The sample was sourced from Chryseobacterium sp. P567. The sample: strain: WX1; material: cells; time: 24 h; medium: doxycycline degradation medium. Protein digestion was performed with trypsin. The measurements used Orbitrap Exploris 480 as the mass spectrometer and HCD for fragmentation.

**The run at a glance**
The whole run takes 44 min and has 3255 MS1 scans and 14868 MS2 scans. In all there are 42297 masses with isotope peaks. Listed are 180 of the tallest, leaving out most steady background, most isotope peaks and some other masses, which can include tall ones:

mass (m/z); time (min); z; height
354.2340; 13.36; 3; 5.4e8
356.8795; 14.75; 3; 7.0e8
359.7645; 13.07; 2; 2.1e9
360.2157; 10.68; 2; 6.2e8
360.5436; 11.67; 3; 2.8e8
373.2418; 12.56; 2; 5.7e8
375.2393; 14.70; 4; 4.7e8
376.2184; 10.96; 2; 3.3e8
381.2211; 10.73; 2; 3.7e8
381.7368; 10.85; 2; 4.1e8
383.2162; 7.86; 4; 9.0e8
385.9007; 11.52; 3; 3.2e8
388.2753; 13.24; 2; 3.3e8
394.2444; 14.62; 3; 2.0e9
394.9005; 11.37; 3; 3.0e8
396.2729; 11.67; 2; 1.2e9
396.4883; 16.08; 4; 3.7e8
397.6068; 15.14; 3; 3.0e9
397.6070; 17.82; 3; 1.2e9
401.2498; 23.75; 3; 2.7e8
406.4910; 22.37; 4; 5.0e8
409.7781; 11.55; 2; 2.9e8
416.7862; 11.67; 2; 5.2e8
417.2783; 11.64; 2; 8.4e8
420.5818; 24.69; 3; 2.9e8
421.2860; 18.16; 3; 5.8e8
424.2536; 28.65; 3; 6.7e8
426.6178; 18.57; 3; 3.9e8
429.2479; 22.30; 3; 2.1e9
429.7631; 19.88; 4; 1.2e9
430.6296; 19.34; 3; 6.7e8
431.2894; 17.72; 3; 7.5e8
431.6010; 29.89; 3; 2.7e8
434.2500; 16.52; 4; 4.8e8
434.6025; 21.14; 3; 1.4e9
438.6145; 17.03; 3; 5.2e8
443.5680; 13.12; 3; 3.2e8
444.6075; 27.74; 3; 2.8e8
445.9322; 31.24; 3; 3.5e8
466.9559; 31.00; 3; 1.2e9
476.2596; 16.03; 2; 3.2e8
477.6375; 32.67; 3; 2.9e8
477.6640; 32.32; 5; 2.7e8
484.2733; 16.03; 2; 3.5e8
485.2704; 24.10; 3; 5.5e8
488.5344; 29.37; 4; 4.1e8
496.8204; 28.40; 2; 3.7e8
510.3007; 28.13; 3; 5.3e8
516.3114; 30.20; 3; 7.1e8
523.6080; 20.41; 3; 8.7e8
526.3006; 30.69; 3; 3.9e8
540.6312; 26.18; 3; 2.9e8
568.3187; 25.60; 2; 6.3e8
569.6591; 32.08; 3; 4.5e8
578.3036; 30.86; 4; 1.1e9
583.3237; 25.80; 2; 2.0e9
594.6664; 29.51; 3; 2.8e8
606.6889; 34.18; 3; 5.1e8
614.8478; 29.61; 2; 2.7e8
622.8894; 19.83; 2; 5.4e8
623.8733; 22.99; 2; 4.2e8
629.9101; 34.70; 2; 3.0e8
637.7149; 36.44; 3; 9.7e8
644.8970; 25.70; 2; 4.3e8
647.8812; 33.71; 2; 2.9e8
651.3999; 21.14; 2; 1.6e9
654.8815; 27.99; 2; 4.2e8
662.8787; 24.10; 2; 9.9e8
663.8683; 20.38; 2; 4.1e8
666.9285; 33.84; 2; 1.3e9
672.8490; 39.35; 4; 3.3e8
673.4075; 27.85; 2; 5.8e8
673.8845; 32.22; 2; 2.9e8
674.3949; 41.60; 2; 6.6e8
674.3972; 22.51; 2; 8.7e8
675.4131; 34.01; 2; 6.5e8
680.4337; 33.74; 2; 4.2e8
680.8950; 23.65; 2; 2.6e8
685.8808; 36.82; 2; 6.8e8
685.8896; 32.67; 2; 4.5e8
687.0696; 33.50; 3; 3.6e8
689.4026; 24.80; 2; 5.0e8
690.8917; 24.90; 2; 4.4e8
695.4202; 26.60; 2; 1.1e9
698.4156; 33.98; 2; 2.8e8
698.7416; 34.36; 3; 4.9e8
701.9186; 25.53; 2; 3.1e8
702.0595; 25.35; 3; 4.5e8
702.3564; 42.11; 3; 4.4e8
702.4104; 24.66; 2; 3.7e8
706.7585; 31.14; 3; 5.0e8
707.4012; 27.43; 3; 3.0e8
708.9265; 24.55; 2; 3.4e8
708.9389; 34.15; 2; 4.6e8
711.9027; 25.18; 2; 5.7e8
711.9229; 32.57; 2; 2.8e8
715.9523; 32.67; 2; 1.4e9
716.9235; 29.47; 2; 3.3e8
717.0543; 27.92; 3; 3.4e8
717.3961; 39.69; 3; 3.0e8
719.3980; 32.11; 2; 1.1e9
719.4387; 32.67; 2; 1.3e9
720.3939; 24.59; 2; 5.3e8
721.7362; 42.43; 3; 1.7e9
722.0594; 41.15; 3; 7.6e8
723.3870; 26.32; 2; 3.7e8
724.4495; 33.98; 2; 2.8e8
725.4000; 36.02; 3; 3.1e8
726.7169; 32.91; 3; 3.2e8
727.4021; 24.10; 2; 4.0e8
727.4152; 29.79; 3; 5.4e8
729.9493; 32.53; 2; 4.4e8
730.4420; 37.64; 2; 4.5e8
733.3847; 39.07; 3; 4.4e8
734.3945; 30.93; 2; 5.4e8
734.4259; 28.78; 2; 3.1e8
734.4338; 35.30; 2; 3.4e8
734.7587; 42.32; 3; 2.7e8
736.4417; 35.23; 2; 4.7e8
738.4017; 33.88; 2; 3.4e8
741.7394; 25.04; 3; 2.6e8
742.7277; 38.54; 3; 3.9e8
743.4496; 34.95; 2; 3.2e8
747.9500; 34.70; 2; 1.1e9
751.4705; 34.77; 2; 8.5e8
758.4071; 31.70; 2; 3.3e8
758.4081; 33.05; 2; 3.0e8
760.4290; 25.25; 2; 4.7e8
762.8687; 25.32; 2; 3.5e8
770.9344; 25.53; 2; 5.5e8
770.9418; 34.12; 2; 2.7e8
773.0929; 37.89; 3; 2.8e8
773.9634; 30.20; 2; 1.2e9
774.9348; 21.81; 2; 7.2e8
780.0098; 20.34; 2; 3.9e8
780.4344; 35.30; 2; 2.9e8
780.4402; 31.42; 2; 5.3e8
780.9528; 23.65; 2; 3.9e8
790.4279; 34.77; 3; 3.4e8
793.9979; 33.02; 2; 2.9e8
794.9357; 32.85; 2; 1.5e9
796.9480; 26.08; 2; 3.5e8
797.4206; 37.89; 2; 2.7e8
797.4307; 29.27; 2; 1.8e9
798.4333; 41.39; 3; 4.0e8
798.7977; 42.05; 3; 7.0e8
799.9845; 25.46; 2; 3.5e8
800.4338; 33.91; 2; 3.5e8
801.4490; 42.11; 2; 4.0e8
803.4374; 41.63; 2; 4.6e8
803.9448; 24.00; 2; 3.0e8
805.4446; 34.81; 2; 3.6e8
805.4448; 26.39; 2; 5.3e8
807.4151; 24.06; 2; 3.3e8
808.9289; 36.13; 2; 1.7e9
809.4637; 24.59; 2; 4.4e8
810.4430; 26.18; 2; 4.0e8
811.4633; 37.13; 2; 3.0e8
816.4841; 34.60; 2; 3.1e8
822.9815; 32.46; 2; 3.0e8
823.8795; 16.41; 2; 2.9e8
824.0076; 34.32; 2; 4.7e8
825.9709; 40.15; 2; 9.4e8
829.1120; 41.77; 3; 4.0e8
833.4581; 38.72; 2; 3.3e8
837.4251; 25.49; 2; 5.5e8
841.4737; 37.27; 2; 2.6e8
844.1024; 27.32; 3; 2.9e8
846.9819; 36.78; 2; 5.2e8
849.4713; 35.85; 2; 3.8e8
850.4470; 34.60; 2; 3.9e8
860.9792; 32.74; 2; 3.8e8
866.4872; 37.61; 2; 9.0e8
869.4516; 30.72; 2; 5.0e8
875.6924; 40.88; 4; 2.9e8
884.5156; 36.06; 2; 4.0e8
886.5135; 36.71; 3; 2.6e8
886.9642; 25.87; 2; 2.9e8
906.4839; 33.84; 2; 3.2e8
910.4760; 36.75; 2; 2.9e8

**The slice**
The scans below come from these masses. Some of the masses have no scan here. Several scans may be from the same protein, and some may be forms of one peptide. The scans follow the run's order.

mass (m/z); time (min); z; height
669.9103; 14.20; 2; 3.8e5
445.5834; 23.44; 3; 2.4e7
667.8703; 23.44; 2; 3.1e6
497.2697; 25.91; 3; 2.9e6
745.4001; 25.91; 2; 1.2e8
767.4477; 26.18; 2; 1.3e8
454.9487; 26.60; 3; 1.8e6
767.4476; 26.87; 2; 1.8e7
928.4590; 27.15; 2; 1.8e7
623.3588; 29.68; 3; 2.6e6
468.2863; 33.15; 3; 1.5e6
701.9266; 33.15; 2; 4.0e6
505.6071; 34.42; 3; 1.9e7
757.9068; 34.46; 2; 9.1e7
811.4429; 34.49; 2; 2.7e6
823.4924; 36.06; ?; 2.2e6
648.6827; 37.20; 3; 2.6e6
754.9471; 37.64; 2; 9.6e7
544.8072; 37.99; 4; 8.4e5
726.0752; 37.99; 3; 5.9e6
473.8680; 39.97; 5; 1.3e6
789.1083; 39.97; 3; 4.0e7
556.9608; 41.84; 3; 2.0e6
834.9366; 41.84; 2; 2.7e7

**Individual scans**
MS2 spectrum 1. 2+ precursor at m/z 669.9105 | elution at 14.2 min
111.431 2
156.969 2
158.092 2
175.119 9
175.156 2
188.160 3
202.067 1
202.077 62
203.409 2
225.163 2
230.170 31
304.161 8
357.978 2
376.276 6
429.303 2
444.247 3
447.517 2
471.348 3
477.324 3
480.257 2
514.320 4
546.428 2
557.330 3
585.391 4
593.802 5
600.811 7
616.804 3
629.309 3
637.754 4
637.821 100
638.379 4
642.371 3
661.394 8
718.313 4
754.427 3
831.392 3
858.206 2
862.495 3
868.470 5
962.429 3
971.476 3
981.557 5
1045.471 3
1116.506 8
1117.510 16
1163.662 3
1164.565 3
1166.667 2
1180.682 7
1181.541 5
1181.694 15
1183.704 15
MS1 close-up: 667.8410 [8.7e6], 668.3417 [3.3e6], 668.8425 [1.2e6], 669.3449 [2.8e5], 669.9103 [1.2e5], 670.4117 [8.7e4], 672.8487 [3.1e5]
Peaks accounted for: 376.276 y1 +K(+229.16), 477.324 y2 +T, 754.427 y4 +YN, 868.470 y5 +N, 981.557 y6 +I, 471.348 b2 +K(+229.16)I, 585.391 b3 +N, 862.495 b5 +YN, 661.394 parent-NH3 2+, 230.170 whole tag
Sequences that fit:
1. K(+229.16)INYNTK(+229.16) [weak]

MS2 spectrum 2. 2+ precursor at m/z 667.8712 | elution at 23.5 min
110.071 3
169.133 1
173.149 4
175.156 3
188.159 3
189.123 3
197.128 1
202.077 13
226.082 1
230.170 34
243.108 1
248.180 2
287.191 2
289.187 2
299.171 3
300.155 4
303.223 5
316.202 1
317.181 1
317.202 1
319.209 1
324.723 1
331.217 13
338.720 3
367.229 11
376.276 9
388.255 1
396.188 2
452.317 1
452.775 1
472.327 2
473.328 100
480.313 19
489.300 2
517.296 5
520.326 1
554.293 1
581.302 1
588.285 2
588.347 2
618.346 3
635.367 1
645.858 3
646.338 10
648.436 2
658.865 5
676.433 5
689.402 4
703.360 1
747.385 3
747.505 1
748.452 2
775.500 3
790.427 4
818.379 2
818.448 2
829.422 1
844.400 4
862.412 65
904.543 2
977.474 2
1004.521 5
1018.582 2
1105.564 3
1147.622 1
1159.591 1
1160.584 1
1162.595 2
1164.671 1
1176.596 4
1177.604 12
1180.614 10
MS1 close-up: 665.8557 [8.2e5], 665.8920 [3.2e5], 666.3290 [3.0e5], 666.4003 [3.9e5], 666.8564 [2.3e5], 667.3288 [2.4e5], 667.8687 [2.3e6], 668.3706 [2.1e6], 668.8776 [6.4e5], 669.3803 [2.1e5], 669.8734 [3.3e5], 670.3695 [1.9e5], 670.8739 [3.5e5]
Peaks accounted for: 376.276 y1 +K(+229.16), 473.328 y2 +P, 689.402 y4 +TD, 818.448 y5 +E, 1004.521 y6 +W, 331.217 b1 +(+229.16)-T, 517.296 b2 +W, 646.338 b3 +E, 747.385 b4 +T, 862.412 b5 +D, 844.400 b5-H2O, 303.223 a1, 489.300 a2, 618.346 a3, 658.865 parent-H2O 2+, 230.170 whole tag
Sequences that fit:
1. (+229.16)-TWETDPK(+229.16) [very strong]

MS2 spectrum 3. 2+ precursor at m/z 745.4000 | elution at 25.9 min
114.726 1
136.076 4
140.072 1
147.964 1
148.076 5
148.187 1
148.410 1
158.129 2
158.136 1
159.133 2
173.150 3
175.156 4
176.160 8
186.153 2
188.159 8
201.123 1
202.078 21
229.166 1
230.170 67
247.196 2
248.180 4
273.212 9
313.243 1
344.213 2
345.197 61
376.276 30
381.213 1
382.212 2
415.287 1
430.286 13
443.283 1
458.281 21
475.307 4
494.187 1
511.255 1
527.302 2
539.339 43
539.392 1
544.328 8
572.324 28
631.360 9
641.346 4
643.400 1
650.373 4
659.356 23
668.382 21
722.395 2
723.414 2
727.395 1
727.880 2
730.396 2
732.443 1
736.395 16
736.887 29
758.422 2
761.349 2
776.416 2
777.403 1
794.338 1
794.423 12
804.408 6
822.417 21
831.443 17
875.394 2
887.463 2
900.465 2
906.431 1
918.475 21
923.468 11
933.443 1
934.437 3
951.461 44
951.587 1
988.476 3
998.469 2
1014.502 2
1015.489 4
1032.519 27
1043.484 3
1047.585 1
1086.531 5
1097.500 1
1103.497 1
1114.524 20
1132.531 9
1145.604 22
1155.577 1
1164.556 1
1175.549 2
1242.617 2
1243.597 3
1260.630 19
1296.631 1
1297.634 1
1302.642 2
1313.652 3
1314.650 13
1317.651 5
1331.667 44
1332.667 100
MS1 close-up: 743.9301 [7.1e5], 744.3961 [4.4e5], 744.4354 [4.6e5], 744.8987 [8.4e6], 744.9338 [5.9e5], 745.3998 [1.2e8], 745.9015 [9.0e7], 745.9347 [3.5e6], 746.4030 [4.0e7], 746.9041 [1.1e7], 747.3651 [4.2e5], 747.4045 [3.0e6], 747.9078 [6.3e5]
Peaks accounted for: 376.276 y1 +K(+229.16), 539.339 y2 +Y, 668.382 y3 +E, 831.443 y4 +Y, 918.475 y5 +S, 1032.519 y6 +N, 1145.604 y7 +L, 345.197 b1 +(+229.16)-D, 458.281 b2 +L, 572.324 b3 +N, 659.356 b4 +S, 822.417 b5 +Y, 951.461 b6 +E, 1114.524 b7 +Y, 650.373 y3-H2O, 900.465 y5-H2O, 1014.502 y6-H2O, 1015.489 y6-NH3, 641.346 b4-H2O, 804.408 b5-H2O, 933.443 b6-H2O, 934.437 b6-NH3, 1097.500 b7-NH3, 430.286 a2, 544.328 a3, 631.360 a4, 794.423 a5, 923.468 a6, 1086.531 a7, 736.395 parent-H2O 2+, 736.887 parent-NH3 2+, 494.187 internal NSYE, 136.076 Imm-Y, 230.170 whole tag
Sequences that fit:
1. (+229.16)-DLNSYEYK(+229.16) [very strong]

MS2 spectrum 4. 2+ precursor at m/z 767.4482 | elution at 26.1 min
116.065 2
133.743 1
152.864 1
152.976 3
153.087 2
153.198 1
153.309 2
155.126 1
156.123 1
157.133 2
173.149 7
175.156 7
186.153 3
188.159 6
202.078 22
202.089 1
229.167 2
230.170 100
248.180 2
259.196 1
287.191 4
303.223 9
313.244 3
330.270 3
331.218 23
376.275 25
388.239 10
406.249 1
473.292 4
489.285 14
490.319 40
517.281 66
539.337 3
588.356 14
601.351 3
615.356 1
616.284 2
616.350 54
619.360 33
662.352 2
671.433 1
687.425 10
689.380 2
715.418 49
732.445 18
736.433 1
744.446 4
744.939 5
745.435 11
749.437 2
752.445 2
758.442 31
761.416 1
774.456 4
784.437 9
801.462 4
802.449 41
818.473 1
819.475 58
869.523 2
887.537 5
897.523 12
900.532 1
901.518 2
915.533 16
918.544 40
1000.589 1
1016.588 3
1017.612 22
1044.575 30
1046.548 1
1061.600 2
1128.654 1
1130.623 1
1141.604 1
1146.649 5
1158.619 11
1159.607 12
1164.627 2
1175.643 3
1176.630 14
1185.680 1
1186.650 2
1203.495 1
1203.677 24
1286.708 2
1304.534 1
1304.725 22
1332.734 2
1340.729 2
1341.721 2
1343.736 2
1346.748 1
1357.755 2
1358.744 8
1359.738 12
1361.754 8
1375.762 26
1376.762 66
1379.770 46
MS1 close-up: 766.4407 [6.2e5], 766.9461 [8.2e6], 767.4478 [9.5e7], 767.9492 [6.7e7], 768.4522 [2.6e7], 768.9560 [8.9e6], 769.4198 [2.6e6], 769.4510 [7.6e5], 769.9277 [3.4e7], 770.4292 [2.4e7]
Peaks accounted for: 376.275 y1 +K(+229.16), 490.319 y2 +N, 619.360 y3 +E, 732.445 y4 +I, 819.475 y5 +S, 918.544 y6 +V, 1017.612 y7 +V, 1146.649 y8 +E, 1203.677 y9 +G, 331.218 b1 +(+229.16)-T, 388.239 b2 +G, 517.281 b3 +E, 616.350 b4 +V, 715.418 b5 +V, 802.449 b6 +S, 915.533 b7 +I, 1044.575 b8 +E, 1158.619 b9 +N, 473.292 y2-NH3, 601.351 y3-H2O, 801.462 y5-H2O, 900.532 y6-H2O, 901.518 y6-NH3, 1000.589 y7-NH3, 1128.654 y8-H2O, 1186.650 y9-NH3, 784.437 b6-H2O, 897.523 b7-H2O, 303.223 a1, 489.285 a3, 588.356 a4, 687.425 a5, 774.456 a6, 887.537 a7, 1016.588 a8, 1130.623 a9, 758.442 parent-H2O 2+, 230.170 whole tag
Sequences that fit:
1. (+229.16)-TGEVVSIENK(+229.16) [very strong]

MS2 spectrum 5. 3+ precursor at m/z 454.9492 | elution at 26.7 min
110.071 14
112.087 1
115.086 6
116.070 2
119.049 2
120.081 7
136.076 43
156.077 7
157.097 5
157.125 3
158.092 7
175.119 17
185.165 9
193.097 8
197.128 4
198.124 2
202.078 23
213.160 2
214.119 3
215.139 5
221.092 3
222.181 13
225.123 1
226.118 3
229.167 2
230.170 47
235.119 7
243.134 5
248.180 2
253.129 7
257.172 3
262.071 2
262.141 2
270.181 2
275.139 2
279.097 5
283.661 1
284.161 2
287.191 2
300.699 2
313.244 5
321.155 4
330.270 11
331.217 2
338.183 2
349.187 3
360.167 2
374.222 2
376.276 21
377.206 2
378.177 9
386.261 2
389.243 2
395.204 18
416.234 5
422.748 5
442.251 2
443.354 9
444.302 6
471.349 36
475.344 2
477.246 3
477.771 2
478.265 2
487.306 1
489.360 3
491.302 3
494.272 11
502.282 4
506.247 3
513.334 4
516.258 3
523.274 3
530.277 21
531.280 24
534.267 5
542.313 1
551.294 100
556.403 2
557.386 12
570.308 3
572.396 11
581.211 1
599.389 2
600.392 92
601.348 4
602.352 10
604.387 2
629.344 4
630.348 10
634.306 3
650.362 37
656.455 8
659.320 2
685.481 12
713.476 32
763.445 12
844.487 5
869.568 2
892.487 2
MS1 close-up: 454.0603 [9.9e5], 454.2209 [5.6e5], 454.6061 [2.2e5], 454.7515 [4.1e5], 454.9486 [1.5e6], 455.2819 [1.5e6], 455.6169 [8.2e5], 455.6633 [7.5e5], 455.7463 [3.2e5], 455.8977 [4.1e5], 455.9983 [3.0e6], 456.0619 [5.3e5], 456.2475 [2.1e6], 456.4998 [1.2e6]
Peaks accounted for: 175.119 y1 +R, 338.183 y2 +Y, 395.204 y3 +G, 494.272 y4 +V, 551.294 y5 +G, 650.362 y6 +V, 763.445 y7 +L, 892.487 y8 +E, 471.349 b2 +K(+229.16)L, 600.392 b3 +E, 300.699 b3 2+, 713.476 b4 +L, 869.568 b6 +VG, 513.334 b8 2+ +VG, 158.092 y1-NH3, 321.155 y2-NH3, 378.177 y3-NH3, 477.246 y4-NH3, 534.267 y5-NH3, 330.270 a1, 443.354 a2, 572.396 a3, 685.481 a4, 157.097 internal VG, 185.165 internal LV-CO, 193.097 internal GY-CO, 213.160 internal LV, 214.119 internal GVG, 215.139 internal LE-CO, 221.092 internal GY, 225.123 internal LE-H2O, 243.134 internal LE, 270.181 internal LVG, 112.087 Imm-R-NH3, 136.076 Imm-Y, 230.170 whole tag
Sequences that fit:
1. K(+229.16)LELVGVGYR [strong]

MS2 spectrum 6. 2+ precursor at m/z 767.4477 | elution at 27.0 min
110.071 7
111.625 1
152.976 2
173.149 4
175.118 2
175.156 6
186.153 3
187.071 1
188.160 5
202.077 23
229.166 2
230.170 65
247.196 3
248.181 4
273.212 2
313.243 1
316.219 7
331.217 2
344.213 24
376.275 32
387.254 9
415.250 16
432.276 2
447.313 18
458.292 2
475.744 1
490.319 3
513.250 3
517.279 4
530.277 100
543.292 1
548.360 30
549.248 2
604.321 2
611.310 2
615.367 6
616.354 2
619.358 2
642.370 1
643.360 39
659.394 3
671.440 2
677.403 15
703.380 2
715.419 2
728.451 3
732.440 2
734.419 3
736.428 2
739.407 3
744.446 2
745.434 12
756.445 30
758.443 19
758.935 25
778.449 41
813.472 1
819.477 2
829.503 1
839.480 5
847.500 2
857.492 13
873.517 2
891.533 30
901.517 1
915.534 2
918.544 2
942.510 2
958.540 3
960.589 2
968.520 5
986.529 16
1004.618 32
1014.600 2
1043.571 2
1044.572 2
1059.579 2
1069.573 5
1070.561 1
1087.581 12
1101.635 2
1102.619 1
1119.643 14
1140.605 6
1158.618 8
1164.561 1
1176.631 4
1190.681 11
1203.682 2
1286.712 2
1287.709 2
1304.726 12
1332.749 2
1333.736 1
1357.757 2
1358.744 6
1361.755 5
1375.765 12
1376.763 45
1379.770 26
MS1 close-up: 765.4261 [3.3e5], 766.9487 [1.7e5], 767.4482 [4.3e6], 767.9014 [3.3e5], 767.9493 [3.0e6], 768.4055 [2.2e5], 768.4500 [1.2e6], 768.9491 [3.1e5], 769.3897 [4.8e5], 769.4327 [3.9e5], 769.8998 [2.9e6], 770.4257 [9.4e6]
Same precursor as scan 4. Shared peaks include that scan's b9, y1, y2, y3, y4, y5, y6 and y9.
Peaks accounted for: 376.275 y1 +K(+229.16), 490.319 y2 +N, 619.358 y3 +E, 732.440 y4 +I, 819.477 y5 +S, 918.544 y6 +V, 1203.682 y9 +GEV, 331.217 b1 +(+229.16)-T, 517.279 b3 +GE, 616.354 b4 +V, 715.419 b5 +V, 915.534 b7 +SI, 1044.572 b8 +E, 1158.618 b9 +N, 901.517 y6-NH3, 1140.605 b9-H2O, 758.443 parent-H2O 2+, 758.935 parent-NH3 2+, 230.170 whole tag
Sequences that fit:
1. (+229.16)-TGEVVSIENK(+229.16) [strong]

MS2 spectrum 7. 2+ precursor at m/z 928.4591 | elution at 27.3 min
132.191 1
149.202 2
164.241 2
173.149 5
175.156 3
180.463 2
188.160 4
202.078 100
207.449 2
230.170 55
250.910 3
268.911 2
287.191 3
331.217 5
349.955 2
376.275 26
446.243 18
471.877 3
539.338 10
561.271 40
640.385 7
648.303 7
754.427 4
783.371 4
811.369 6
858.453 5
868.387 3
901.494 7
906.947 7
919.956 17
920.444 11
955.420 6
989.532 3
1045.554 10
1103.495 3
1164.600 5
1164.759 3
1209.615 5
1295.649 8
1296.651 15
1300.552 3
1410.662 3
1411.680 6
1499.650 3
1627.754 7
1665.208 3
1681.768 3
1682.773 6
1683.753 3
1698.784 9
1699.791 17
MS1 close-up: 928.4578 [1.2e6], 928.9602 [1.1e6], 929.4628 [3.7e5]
Peaks accounted for: 376.275 y1 +K(+229.16), 539.338 y2 +Y, 640.385 y3 +T, 754.427 y4 +N, 901.494 y5 +F, 1045.554 y7 +GS, 1295.649 y9 +SY, 1410.662 y10 +D, 331.217 b1 +(+229.16)-T, 446.243 b2 +D, 561.271 b3 +D, 648.303 b4 +S, 811.369 b5 +Y, 868.387 b6 +G, 955.420 b7 +S, 1300.552 b10-NH3, 783.371 a5, 230.170 whole tag
Sequences that fit:
1. (+229.16)-TDDSYGSFNTYK(+229.16) [very strong]

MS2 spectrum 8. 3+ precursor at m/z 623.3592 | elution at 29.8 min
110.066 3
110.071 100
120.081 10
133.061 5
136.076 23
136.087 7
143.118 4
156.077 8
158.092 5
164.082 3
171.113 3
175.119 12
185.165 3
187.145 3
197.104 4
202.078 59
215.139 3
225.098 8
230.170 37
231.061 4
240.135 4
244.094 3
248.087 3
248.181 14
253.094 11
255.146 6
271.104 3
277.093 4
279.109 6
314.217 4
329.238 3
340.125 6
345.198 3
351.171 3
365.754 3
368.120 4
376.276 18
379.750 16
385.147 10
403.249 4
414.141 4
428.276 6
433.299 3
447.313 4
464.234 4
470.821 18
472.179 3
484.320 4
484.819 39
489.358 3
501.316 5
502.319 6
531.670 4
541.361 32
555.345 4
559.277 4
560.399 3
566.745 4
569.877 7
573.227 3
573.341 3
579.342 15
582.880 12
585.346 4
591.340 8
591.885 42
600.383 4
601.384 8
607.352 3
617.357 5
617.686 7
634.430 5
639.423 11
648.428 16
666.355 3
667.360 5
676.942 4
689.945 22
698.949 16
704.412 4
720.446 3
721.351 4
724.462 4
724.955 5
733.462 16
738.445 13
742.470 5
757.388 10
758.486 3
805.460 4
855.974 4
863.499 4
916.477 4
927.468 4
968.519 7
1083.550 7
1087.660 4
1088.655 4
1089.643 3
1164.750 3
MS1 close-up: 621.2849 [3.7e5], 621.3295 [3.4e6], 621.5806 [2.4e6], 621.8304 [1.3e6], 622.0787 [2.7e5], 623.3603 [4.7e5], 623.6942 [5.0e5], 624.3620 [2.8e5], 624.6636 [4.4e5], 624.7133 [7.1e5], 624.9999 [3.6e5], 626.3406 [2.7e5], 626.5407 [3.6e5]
Peaks accounted for: 133.061 y1 +N, 248.087 y2 +D, 385.147 y3 +H, 472.179 y4 +S, 573.227 y5 +T, 758.486 b3 +(+229.16)-GK(+229.16)N, 379.750 b3 2+, 428.276 b4 2+ +P, 484.819 b5 2+ +I, 541.361 b6 2+ +I, 591.885 b7 2+ +T, 648.428 b8 2+ +L, 698.949 b9 2+ +T, 742.470 b10 2+ +S, 231.061 y2-NH3, 368.120 y3-NH3, 314.217 b2-NH3 2+, 1164.750 b7-H2O, 582.880 b7-H2O 2+, 639.423 b8-H2O 2+, 689.945 b9-H2O 2+, 733.462 b10-H2O 2+, 617.357 parent-H2O 3+, 617.686 parent-NH3 3+, 187.145 internal IT-CO, 197.104 internal SH-CO, 215.139 internal IT, 225.098 internal SH, 253.094 internal HD, 340.125 internal SHD, 110.071 Imm-H, 230.170 whole tag
Sequences that fit:
1. (+229.16)-GK(+229.16)NPIITLTSHDN [very strong]

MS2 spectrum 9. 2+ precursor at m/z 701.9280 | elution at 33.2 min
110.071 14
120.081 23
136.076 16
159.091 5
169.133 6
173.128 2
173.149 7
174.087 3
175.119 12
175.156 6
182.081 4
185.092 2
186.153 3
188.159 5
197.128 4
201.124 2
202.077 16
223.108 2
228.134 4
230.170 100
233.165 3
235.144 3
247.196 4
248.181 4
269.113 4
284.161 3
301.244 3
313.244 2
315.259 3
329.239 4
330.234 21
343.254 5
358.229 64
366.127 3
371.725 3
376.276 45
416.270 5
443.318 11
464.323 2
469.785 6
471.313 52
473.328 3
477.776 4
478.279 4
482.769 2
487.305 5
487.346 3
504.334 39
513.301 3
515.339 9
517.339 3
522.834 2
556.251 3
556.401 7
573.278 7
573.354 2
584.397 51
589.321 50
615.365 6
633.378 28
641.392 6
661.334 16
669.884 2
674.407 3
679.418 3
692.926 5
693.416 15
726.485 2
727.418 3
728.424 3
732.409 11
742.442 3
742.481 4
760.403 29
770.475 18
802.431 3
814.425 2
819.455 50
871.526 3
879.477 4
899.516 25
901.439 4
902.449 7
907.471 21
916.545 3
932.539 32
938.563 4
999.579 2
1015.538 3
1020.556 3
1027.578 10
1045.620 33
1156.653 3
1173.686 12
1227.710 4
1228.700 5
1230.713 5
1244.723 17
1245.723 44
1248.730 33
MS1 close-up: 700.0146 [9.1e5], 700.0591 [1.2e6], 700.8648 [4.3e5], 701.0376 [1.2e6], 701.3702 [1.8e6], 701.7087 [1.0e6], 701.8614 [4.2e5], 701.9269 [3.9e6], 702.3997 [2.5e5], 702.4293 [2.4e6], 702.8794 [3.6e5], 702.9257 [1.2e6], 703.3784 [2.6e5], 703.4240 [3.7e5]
Peaks accounted for: 376.276 y1 +K(+229.16), 504.334 y2 +Q, 633.378 y3 +E, 819.455 y4 +W, 932.539 y5 +L, 1045.620 y6 +L, 358.229 b1 +(+229.16)-Q, 471.313 b2 +L, 584.397 b3 +L, 770.475 b4 +W, 899.516 b5 +E, 1027.578 b6 +Q, 487.305 y2-NH3, 615.365 y3-H2O, 802.431 y4-NH3, 330.234 a1, 443.318 a2, 556.401 a3, 742.481 a4, 871.526 a5, 999.579 a6, 692.926 parent-H2O 2+, 693.416 parent-NH3 2+, 159.091 Imm-W, 230.170 whole tag
Sequences that fit:
1. (+229.16)-QLLWEQK(+229.16) [very strong]

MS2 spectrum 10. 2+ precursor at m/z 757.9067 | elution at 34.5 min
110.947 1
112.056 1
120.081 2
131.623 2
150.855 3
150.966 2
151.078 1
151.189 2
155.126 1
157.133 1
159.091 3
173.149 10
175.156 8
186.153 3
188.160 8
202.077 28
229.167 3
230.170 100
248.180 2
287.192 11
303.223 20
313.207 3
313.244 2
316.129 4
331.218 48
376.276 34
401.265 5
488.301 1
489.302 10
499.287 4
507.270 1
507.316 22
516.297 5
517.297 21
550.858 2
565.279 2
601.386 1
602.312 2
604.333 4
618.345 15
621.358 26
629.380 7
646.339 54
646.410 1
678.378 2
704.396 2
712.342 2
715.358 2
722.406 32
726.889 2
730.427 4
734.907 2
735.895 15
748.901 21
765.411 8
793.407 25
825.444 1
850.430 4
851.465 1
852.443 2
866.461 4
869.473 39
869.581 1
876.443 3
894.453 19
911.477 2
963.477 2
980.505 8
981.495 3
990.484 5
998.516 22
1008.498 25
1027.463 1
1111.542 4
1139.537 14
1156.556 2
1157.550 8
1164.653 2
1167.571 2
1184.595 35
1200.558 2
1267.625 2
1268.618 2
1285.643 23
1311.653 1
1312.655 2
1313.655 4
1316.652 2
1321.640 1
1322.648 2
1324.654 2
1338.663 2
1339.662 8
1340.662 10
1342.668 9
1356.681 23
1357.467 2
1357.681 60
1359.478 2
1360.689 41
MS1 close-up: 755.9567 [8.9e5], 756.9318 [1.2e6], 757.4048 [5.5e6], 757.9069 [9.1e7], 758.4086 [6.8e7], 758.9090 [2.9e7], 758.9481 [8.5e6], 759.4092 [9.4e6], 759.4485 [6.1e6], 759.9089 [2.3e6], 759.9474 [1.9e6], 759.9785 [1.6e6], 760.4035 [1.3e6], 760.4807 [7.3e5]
Peaks accounted for: 376.276 y1 +K(+229.16), 507.316 y2 +M, 621.358 y3 +N, 722.406 y4 +T, 869.473 y5 +F, 998.516 y6 +E, 1184.595 y7 +W, 331.218 b1 +(+229.16)-T, 517.297 b2 +W, 646.339 b3 +E, 793.407 b4 +F, 894.453 b5 +T, 1008.498 b6 +N, 1139.537 b7 +M, 604.333 y3-NH3, 704.396 y4-H2O, 851.465 y5-H2O, 852.443 y5-NH3, 980.505 y6-H2O, 981.495 y6-NH3, 1167.571 y7-NH3, 499.287 b2-H2O, 876.443 b5-H2O, 990.484 b6-H2O, 303.223 a1, 489.302 a2, 618.345 a3, 765.411 a4, 866.461 a5, 1111.542 a7, 748.901 parent-H2O 2+, 316.129 internal WE, 120.081 Imm-F, 159.091 Imm-W, 230.170 whole tag
Sequences that fit:
1. (+229.16)-TWEFTNMK(+229.16) [very strong]

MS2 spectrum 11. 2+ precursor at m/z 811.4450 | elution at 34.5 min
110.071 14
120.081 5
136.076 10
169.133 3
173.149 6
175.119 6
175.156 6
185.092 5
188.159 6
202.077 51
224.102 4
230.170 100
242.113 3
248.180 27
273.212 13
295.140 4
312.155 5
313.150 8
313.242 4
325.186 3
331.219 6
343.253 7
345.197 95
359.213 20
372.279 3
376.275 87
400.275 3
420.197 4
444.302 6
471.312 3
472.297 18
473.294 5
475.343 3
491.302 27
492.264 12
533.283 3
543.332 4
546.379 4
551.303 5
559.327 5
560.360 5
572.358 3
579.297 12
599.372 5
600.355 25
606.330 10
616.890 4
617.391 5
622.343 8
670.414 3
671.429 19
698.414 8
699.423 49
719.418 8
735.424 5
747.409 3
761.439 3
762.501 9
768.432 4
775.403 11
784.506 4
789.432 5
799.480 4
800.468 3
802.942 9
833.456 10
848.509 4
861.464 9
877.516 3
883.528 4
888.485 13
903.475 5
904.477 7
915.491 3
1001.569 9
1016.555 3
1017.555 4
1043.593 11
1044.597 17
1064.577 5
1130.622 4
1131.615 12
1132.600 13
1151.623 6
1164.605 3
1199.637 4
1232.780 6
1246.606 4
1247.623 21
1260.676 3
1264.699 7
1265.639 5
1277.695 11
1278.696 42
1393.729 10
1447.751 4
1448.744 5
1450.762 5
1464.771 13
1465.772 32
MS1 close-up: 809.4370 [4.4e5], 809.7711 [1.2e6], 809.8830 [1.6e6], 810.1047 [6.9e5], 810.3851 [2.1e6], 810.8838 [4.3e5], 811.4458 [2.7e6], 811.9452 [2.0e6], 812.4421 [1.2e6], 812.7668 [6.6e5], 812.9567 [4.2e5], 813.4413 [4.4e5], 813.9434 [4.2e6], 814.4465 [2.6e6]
Peaks accounted for: 376.275 y1 +K(+229.16), 491.302 y2 +D, 606.330 y3 +D, 719.418 y4 +I, 833.456 y5 +N, 1043.593 y7 +PI, 1130.622 y8 +S, 1277.695 y9 +F, 345.197 b1 +(+229.16)-N(+0.98), 492.264 b2 +F, 579.297 b3 +S, 789.432 b5 +PI, 903.475 b6 +N, 1016.555 b7 +I, 1246.606 b9 +DD, 473.294 y2-H2O, 1260.676 y9-NH3, 551.303 a3, 761.439 a5, 325.186 internal PIN, 120.081 Imm-F, 230.170 whole tag
Sequences that fit:
1. (+229.16)-N(+0.98)FSPINIDDK(+229.16) [very strong]

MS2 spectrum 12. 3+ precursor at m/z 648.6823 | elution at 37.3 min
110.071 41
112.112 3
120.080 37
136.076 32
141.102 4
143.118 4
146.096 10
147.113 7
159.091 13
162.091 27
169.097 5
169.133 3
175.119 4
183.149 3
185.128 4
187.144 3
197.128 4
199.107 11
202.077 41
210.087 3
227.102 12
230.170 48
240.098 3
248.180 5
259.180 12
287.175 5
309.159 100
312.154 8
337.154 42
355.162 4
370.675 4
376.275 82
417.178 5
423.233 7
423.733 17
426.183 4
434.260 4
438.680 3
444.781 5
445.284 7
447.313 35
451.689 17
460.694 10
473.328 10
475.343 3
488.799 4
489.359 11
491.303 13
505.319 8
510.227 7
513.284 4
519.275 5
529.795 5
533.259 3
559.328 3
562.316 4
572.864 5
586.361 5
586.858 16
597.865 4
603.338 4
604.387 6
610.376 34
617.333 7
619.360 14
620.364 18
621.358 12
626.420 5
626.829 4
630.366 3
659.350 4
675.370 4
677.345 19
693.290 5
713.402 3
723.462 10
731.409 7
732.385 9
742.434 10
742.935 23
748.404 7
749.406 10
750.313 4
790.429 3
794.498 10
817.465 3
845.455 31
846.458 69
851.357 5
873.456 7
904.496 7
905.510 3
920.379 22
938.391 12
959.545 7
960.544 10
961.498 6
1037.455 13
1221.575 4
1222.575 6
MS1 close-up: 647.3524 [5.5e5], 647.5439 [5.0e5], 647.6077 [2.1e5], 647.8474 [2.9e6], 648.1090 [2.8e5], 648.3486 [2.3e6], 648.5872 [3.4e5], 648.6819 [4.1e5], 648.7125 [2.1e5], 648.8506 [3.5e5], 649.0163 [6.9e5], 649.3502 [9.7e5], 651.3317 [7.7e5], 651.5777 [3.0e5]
Peaks accounted for: 376.275 y1 +K(+229.16), 447.313 y2 +A, 610.376 y3 +Y, 723.462 y4 +I, 794.498 y5 +A, 597.865 y9 2+, 533.259 b3 +(+229.16)-DMG, 693.290 b4 +C(+57.02), 750.313 b5 +G, 851.357 b6 +T, 938.391 b7 +S, 1037.455 b8 +V, 1221.575 b10 +LA, 920.379 b7-H2O, 136.076 Imm-Y, 230.170 whole tag, 1222.575 b10 iso1
Sequences that fit:
1. (+229.16)-DMGC(+57.02)GTSVLAIYAK(+229.16) [very strong]

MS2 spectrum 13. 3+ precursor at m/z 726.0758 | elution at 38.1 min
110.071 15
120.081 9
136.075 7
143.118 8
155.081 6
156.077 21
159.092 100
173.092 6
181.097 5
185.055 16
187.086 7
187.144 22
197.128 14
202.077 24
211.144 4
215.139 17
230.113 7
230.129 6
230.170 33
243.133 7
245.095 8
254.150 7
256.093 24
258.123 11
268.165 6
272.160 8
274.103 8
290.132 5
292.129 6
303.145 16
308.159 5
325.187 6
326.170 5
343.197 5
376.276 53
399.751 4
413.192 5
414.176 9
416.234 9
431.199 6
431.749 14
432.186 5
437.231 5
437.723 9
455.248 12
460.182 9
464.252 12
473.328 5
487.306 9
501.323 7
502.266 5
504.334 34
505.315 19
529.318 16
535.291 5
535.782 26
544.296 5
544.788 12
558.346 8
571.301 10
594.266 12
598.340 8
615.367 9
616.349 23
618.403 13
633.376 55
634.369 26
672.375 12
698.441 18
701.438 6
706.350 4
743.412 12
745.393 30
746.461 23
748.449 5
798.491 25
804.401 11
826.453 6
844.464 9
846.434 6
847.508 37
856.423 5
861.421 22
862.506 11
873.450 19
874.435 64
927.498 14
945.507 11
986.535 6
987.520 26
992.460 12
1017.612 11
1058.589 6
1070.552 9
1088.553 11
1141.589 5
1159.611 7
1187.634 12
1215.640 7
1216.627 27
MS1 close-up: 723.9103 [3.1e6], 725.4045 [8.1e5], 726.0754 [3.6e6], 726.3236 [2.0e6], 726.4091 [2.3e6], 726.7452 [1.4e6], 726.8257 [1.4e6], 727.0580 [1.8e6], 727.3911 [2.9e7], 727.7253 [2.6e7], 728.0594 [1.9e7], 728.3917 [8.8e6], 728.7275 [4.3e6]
Peaks accounted for: 376.276 y1 +K(+229.16), 504.334 y2 +Q, 633.376 y3 +E, 746.461 y4 +I, 847.508 y5 +T, 1017.612 y7 +GI, 416.234 b2 +(+229.16)-GE, 529.318 b3 +L, 616.349 b4 +S, 745.393 b5 +Q(+0.98), 874.435 b6 +E, 987.520 b7 +L, 1159.611 b9 +TA, 1216.627 b10 +G, 487.306 y2-NH3, 615.367 y3-H2O, 598.340 b4-H2O, 856.423 b6-H2O, 1070.552 b8-H2O, 1141.589 b9-H2O, 501.323 a3, 846.434 a6, 230.113 internal TAG, 254.150 internal GIT-H2O, 272.160 internal GIT, 343.197 internal LTAG, 230.170 whole tag
Sequences that fit:
1. (+229.16)-GELSQ(+0.98)ELTAGITIEQK(+229.16) [very strong]

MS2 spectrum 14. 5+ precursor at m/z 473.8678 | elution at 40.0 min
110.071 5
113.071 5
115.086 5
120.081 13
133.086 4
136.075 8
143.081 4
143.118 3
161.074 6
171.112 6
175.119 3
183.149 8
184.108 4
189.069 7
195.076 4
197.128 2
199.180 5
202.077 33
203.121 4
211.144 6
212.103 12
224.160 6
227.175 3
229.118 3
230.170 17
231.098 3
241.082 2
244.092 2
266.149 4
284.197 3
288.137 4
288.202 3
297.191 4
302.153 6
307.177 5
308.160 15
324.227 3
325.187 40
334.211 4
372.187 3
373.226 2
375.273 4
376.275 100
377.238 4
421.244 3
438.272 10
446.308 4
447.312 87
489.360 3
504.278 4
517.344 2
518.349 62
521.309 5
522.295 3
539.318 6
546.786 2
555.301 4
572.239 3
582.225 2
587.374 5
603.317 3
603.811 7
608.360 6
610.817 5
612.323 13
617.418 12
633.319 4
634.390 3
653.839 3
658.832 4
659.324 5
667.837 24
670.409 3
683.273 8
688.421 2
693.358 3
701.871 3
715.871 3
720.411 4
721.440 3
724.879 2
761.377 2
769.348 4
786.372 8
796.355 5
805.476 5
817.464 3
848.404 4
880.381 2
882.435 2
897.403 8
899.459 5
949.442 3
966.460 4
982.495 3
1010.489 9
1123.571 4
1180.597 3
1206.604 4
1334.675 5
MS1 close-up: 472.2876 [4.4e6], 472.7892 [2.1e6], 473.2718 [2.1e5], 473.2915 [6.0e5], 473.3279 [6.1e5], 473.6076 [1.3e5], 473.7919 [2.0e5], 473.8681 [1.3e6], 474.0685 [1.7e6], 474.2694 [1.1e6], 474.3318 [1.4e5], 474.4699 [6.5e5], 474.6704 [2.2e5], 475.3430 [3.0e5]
Peaks accounted for: 376.275 y1 +K(+229.16), 447.312 y2 +A, 224.160 y2 2+, 518.349 y3 +A, 617.418 y4 +V, 805.476 y6 +GM, 212.103 b2 +NP, 325.187 b3 +I, 438.272 b4 +I, 539.318 b5 +T, 546.786 b10 2+, 1206.604 b11 +N, 603.811 b11 2+, 1334.675 b12 +Q, 667.837 b12 2+, 195.076 b2-NH3, 307.177 b3-H2O, 308.160 b3-NH3, 421.244 b4-NH3, 521.309 b5-H2O, 522.295 b5-NH3, 634.390 b6-H2O, 658.832 b12-H2O 2+, 659.324 b12-NH3 2+, 715.871 b13-NH3 2+, 184.108 a2, 297.191 a3, 115.086 internal AA-CO, 143.081 internal AA, 143.118 internal LG-CO, 161.074 internal GM-CO, 171.112 internal LG, 183.149 internal PI-CO, 189.069 internal GM, 199.180 internal II-CO, 211.144 internal PI, 227.175 internal II, 284.197 internal LLG, 288.137 internal GMV, 302.153 internal LGM, 324.227 internal PII, 110.071 Imm-H, 230.170 whole tag
Sequences that fit:
1. NPIITLTSHDNQLLGMVAAK(+229.16) [very strong]

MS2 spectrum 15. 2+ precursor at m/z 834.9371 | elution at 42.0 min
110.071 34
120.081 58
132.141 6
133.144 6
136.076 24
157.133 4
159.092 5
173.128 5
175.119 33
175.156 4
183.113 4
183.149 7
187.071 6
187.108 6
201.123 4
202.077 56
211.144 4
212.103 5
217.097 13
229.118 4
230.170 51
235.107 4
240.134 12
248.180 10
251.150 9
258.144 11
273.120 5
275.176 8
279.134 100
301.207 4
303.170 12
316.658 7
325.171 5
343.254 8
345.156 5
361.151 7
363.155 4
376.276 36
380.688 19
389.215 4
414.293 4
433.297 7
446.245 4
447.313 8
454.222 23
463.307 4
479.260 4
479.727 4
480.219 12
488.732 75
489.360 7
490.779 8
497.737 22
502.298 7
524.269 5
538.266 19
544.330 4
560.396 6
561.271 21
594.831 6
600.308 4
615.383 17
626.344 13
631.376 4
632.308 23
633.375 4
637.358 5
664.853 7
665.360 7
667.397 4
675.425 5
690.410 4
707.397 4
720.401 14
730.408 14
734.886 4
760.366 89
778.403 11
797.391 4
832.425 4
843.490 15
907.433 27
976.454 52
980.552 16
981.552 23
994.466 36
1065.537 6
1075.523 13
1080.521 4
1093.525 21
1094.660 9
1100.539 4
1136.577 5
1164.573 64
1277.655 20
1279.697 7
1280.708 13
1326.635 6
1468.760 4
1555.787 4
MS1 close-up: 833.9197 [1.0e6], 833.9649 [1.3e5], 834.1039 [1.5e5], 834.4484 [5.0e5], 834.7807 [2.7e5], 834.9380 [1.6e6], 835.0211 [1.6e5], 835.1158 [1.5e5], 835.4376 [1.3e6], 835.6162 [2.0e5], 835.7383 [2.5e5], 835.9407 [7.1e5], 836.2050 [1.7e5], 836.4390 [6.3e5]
Peaks accounted for: 279.134 y2 +PY, 446.245 b2 +(+229.16)-SE, 561.271 b3 +D, 632.308 b4 +A, 760.366 b5 +Q, 907.433 b6 +F, 994.466 b7 +S, 1093.525 b8 +V, 1164.573 b9 +A, 1277.655 b10 +I, 976.454 b7-H2O, 1075.523 b8-H2O, 1065.537 a8, 1136.577 a9, 240.134 internal SVA-H2O, 258.144 internal SVA, 120.081 Imm-F, 136.076 Imm-Y, 230.170 whole tag
Sequences that fit:
1. (+229.16)-SEDAQFSVAIIPY [very strong]

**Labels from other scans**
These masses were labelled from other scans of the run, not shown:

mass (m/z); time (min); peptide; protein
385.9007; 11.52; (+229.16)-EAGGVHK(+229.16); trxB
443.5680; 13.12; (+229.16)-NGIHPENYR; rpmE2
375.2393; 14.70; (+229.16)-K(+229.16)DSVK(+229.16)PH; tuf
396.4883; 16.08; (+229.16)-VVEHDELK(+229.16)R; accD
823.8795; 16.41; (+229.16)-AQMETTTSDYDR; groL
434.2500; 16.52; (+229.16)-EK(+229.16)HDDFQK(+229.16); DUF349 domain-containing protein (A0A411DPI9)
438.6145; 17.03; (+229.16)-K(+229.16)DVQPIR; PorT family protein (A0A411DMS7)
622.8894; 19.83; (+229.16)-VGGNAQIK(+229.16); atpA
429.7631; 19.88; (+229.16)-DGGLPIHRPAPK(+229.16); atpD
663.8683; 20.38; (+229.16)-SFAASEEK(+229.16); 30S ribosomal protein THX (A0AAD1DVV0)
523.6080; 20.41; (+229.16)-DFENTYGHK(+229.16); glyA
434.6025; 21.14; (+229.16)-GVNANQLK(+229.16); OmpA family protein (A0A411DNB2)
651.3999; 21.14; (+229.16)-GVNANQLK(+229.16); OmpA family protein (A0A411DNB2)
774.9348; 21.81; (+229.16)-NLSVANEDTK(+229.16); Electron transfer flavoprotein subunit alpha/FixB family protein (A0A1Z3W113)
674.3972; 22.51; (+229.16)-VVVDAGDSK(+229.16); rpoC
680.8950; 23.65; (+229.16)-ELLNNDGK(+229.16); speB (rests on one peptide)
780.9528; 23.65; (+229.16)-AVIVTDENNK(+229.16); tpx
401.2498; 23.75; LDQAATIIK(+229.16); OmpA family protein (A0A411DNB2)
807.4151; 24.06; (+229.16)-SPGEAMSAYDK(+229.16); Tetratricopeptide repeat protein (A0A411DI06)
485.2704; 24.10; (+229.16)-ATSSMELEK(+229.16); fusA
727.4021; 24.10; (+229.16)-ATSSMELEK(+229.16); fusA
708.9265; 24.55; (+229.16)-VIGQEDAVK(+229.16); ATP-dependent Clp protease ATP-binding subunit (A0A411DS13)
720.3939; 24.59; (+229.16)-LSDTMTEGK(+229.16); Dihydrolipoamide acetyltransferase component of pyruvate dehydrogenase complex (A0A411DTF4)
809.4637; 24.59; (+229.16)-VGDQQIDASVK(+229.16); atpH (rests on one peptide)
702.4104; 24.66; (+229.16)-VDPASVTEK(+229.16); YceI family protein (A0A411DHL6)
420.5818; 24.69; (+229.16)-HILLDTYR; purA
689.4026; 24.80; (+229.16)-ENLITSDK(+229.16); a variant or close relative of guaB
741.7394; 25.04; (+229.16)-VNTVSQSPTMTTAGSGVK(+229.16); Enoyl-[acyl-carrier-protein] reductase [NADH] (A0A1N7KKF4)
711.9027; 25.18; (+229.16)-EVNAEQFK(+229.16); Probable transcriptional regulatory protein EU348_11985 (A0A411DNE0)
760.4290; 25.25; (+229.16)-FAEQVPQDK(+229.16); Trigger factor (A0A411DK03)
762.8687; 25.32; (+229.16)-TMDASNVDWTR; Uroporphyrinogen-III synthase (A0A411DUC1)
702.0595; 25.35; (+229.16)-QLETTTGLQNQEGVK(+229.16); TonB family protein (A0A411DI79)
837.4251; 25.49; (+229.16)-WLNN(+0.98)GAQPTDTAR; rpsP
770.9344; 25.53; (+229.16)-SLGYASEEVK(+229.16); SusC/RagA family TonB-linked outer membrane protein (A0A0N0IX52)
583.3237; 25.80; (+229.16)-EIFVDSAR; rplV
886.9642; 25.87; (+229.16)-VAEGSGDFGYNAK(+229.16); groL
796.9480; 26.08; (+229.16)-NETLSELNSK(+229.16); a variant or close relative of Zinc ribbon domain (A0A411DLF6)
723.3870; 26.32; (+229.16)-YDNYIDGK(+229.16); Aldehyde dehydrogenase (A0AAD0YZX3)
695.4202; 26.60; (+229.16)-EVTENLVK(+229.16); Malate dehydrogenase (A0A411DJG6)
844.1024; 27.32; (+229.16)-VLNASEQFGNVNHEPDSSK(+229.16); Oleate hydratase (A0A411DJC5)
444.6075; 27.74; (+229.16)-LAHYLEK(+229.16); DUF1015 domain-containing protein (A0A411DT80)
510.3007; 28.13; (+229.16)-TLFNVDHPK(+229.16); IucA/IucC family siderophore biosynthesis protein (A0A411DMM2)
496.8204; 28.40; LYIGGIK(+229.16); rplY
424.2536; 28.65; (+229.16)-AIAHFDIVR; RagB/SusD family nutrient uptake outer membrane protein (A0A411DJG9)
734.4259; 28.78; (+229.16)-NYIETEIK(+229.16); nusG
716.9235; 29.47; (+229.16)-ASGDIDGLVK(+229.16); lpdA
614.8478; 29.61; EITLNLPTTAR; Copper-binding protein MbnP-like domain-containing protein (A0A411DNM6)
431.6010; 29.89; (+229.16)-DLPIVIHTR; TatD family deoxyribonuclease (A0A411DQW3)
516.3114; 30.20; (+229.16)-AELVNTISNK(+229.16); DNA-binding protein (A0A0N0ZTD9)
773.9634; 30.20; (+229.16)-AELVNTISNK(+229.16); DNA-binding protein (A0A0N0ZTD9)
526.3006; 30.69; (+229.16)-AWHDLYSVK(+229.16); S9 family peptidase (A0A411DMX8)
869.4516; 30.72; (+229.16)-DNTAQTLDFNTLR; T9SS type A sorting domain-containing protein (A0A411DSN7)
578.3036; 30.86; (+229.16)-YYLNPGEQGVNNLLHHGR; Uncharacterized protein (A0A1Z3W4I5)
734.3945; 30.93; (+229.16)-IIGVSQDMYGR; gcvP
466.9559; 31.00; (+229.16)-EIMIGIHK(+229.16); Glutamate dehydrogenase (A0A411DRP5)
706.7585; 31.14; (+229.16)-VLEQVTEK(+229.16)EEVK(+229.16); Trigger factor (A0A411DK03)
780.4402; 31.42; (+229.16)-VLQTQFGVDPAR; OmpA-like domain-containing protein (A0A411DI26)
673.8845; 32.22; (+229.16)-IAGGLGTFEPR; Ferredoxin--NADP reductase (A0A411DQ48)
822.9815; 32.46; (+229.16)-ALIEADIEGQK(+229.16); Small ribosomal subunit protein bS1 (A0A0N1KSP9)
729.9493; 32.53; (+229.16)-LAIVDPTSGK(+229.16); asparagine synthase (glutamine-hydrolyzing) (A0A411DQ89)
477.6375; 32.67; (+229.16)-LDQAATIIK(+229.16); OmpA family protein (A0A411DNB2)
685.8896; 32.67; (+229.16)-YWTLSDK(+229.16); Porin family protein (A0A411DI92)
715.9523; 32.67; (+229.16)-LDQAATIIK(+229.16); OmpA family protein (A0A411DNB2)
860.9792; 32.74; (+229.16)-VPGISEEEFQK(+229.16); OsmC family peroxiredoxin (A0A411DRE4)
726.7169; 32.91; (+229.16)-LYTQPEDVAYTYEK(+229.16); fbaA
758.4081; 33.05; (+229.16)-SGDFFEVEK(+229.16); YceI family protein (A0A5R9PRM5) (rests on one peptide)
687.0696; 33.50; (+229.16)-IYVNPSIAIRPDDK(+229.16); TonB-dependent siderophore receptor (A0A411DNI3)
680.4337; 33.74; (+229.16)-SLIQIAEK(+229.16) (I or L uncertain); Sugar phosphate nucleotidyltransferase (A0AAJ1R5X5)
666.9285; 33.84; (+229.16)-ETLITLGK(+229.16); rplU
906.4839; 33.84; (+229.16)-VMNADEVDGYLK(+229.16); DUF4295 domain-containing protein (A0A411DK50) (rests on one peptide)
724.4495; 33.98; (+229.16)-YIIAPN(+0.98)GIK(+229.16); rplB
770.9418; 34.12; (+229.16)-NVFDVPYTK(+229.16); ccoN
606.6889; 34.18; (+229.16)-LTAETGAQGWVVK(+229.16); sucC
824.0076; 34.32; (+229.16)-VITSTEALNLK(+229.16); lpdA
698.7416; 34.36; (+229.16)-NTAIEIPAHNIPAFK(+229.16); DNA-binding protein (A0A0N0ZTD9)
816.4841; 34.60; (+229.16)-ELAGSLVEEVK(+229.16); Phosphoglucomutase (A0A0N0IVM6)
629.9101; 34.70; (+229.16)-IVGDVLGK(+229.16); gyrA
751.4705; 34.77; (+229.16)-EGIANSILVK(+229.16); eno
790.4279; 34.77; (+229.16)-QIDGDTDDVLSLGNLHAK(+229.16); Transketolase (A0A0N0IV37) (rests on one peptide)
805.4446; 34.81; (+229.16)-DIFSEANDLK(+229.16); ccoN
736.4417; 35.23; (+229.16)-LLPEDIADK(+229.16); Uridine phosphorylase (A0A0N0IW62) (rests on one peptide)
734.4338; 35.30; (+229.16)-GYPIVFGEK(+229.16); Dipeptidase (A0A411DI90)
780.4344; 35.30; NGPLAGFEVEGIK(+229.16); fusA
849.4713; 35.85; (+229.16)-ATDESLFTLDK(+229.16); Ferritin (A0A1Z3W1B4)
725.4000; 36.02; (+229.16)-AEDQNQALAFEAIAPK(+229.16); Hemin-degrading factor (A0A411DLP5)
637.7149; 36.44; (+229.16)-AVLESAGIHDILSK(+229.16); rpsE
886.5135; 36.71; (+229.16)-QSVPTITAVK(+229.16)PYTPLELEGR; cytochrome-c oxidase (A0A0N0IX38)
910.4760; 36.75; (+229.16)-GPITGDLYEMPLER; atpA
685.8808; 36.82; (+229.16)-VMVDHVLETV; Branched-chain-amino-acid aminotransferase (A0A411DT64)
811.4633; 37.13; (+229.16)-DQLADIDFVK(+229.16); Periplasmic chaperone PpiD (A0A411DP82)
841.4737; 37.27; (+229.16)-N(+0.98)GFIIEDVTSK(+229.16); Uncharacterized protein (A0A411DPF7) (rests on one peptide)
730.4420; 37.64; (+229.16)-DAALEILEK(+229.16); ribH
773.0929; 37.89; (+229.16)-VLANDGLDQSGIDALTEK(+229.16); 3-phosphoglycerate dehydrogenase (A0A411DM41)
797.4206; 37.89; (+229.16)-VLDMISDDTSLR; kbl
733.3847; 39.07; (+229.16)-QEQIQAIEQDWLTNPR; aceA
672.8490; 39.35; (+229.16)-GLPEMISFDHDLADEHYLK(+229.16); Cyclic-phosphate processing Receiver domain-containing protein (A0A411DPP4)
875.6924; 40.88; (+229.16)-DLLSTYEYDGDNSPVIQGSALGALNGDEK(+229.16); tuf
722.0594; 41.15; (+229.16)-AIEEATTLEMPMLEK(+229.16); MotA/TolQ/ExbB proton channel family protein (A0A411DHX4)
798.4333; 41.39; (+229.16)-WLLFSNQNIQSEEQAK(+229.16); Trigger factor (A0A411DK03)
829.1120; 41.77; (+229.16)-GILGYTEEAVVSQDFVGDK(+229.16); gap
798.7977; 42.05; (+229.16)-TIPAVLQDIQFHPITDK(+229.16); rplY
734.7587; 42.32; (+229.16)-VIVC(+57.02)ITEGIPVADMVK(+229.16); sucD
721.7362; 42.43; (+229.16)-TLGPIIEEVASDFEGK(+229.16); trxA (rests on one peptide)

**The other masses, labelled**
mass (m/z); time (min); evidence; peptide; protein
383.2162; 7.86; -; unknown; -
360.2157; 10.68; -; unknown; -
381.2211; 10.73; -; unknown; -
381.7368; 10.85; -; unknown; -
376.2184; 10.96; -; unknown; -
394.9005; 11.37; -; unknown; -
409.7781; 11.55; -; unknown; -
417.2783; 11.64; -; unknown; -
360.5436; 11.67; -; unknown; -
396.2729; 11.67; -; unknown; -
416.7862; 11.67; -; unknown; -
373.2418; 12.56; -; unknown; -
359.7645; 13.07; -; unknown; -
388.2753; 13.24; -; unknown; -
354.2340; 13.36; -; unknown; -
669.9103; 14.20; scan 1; K(+229.16)INYNTK(+229.16) (uncertain); TonB-dependent receptor (A0A411DNY0), if the peptide is right
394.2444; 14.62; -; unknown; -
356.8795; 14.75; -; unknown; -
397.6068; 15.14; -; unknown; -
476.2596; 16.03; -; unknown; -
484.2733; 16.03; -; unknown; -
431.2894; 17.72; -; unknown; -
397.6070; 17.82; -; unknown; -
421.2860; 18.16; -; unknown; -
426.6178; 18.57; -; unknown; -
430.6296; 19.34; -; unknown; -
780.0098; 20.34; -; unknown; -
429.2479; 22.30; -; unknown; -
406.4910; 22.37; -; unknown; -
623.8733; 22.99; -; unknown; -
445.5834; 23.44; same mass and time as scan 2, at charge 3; (+229.16)-TWETDPK(+229.16); TonB-dependent receptor (A0A411DNY0)
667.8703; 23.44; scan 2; (+229.16)-TWETDPK(+229.16); TonB-dependent receptor (A0A411DNY0)
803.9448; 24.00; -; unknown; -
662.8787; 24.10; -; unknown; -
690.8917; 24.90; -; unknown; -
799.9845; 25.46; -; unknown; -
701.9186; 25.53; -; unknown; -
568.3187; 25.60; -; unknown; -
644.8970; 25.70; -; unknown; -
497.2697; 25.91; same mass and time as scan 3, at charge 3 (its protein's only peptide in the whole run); (+229.16)-DLNSYEYK(+229.16); Prevent-host-death protein (A0A411DHI6) (rests on one peptide)
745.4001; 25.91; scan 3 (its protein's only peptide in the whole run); (+229.16)-DLNSYEYK(+229.16); Prevent-host-death protein (A0A411DHI6) (rests on one peptide)
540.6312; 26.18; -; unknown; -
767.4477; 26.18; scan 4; (+229.16)-TGEVVSIENK(+229.16); Riboflavin synthase (A0A411DHX6)
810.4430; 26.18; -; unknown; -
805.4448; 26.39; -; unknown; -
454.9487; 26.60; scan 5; K(+229.16)LELVGVGYR; rplF
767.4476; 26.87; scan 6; (+229.16)-TGEVVSIENK(+229.16); Riboflavin synthase (A0A411DHX6)
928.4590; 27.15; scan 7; (+229.16)-TDDSYGSFNTYK(+229.16); TonB-dependent receptor (A0A411DNY0)
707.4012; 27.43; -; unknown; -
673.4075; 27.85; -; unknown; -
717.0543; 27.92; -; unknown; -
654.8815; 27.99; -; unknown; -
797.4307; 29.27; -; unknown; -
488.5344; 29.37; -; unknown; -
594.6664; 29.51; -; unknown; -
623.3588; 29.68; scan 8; (+229.16)-GK(+229.16)NPIITLTSHDN; rplF
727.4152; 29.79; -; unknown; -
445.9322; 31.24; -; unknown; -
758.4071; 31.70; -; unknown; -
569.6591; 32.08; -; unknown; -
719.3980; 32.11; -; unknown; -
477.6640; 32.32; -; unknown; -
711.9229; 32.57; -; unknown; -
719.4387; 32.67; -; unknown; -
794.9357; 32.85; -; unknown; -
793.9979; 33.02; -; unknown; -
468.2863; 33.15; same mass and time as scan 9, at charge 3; (+229.16)-QLLWEQK(+229.16); TonB-dependent receptor (A0A411DNY0)
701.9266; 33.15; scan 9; (+229.16)-QLLWEQK(+229.16); TonB-dependent receptor (A0A411DNY0)
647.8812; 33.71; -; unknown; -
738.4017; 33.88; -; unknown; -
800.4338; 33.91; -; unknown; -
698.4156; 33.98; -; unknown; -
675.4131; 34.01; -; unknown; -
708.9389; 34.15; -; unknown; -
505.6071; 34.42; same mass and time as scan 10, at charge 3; (+229.16)-TWEFTNMK(+229.16); Riboflavin synthase (A0A411DHX6)
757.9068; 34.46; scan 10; (+229.16)-TWEFTNMK(+229.16); Riboflavin synthase (A0A411DHX6)
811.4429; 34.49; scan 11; (+229.16)-N(+0.98)FSPINIDDK(+229.16); prmA
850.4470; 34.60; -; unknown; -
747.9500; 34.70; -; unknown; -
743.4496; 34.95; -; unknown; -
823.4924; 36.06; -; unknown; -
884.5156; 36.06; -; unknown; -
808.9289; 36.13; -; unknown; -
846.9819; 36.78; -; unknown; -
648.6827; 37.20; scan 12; (+229.16)-DMGC(+57.02)GTSVLAIYAK(+229.16); prmA
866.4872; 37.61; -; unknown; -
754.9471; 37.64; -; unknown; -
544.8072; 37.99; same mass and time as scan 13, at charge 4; (+229.16)-GELSQ(+0.98)ELTAGITIEQK(+229.16); rplF
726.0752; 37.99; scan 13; (+229.16)-GELSQ(+0.98)ELTAGITIEQK(+229.16); rplF
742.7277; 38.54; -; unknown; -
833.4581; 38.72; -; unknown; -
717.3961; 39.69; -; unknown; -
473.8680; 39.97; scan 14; NPIITLTSHDNQLLGMVAAK(+229.16); rplF
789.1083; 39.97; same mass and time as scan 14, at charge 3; NPIITLTSHDNQLLGMVAAK(+229.16); rplF
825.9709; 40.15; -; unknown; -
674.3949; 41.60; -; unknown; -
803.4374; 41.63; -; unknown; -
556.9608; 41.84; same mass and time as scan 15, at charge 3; (+229.16)-SEDAQFSVAIIPY; a variant or close relative of Riboflavin synthase (A0A411DHX6)
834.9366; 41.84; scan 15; (+229.16)-SEDAQFSVAIIPY; a variant or close relative of Riboflavin synthase (A0A411DHX6)
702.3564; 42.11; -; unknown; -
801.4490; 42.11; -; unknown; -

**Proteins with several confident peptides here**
- Scans 2, 7 and 9: 3 peptides of TonB-dependent receptor (EU348_13120, A0A411DNY0, Chryseobacterium indologenes). These scans cover residues 163-174, 249-255 and 287-293 of its 705 residues. Scan 1 may belong here too.
- Scans 4, 6, 10 and 15: 3 peptides of Riboflavin synthase (EU348_01790, A0A411DHX6, Chryseobacterium indologenes) or of its close relatives.
- Scans 5, 8, 13 and 14: 4 peptides of Large ribosomal subunit protein uL6 (rplF, A0A1Z3W7M0, Chryseobacterium indologenes). These scans cover residues 31-46, 86-95 and 130-151 of its 181 residues.
- Scans 11 and 12: 2 peptides of Ribosomal protein L11 methyltransferase (prmA, A0A411DR38, Chryseobacterium indologenes). These scans cover residues 86-95 and 147-160 of its 275 residues.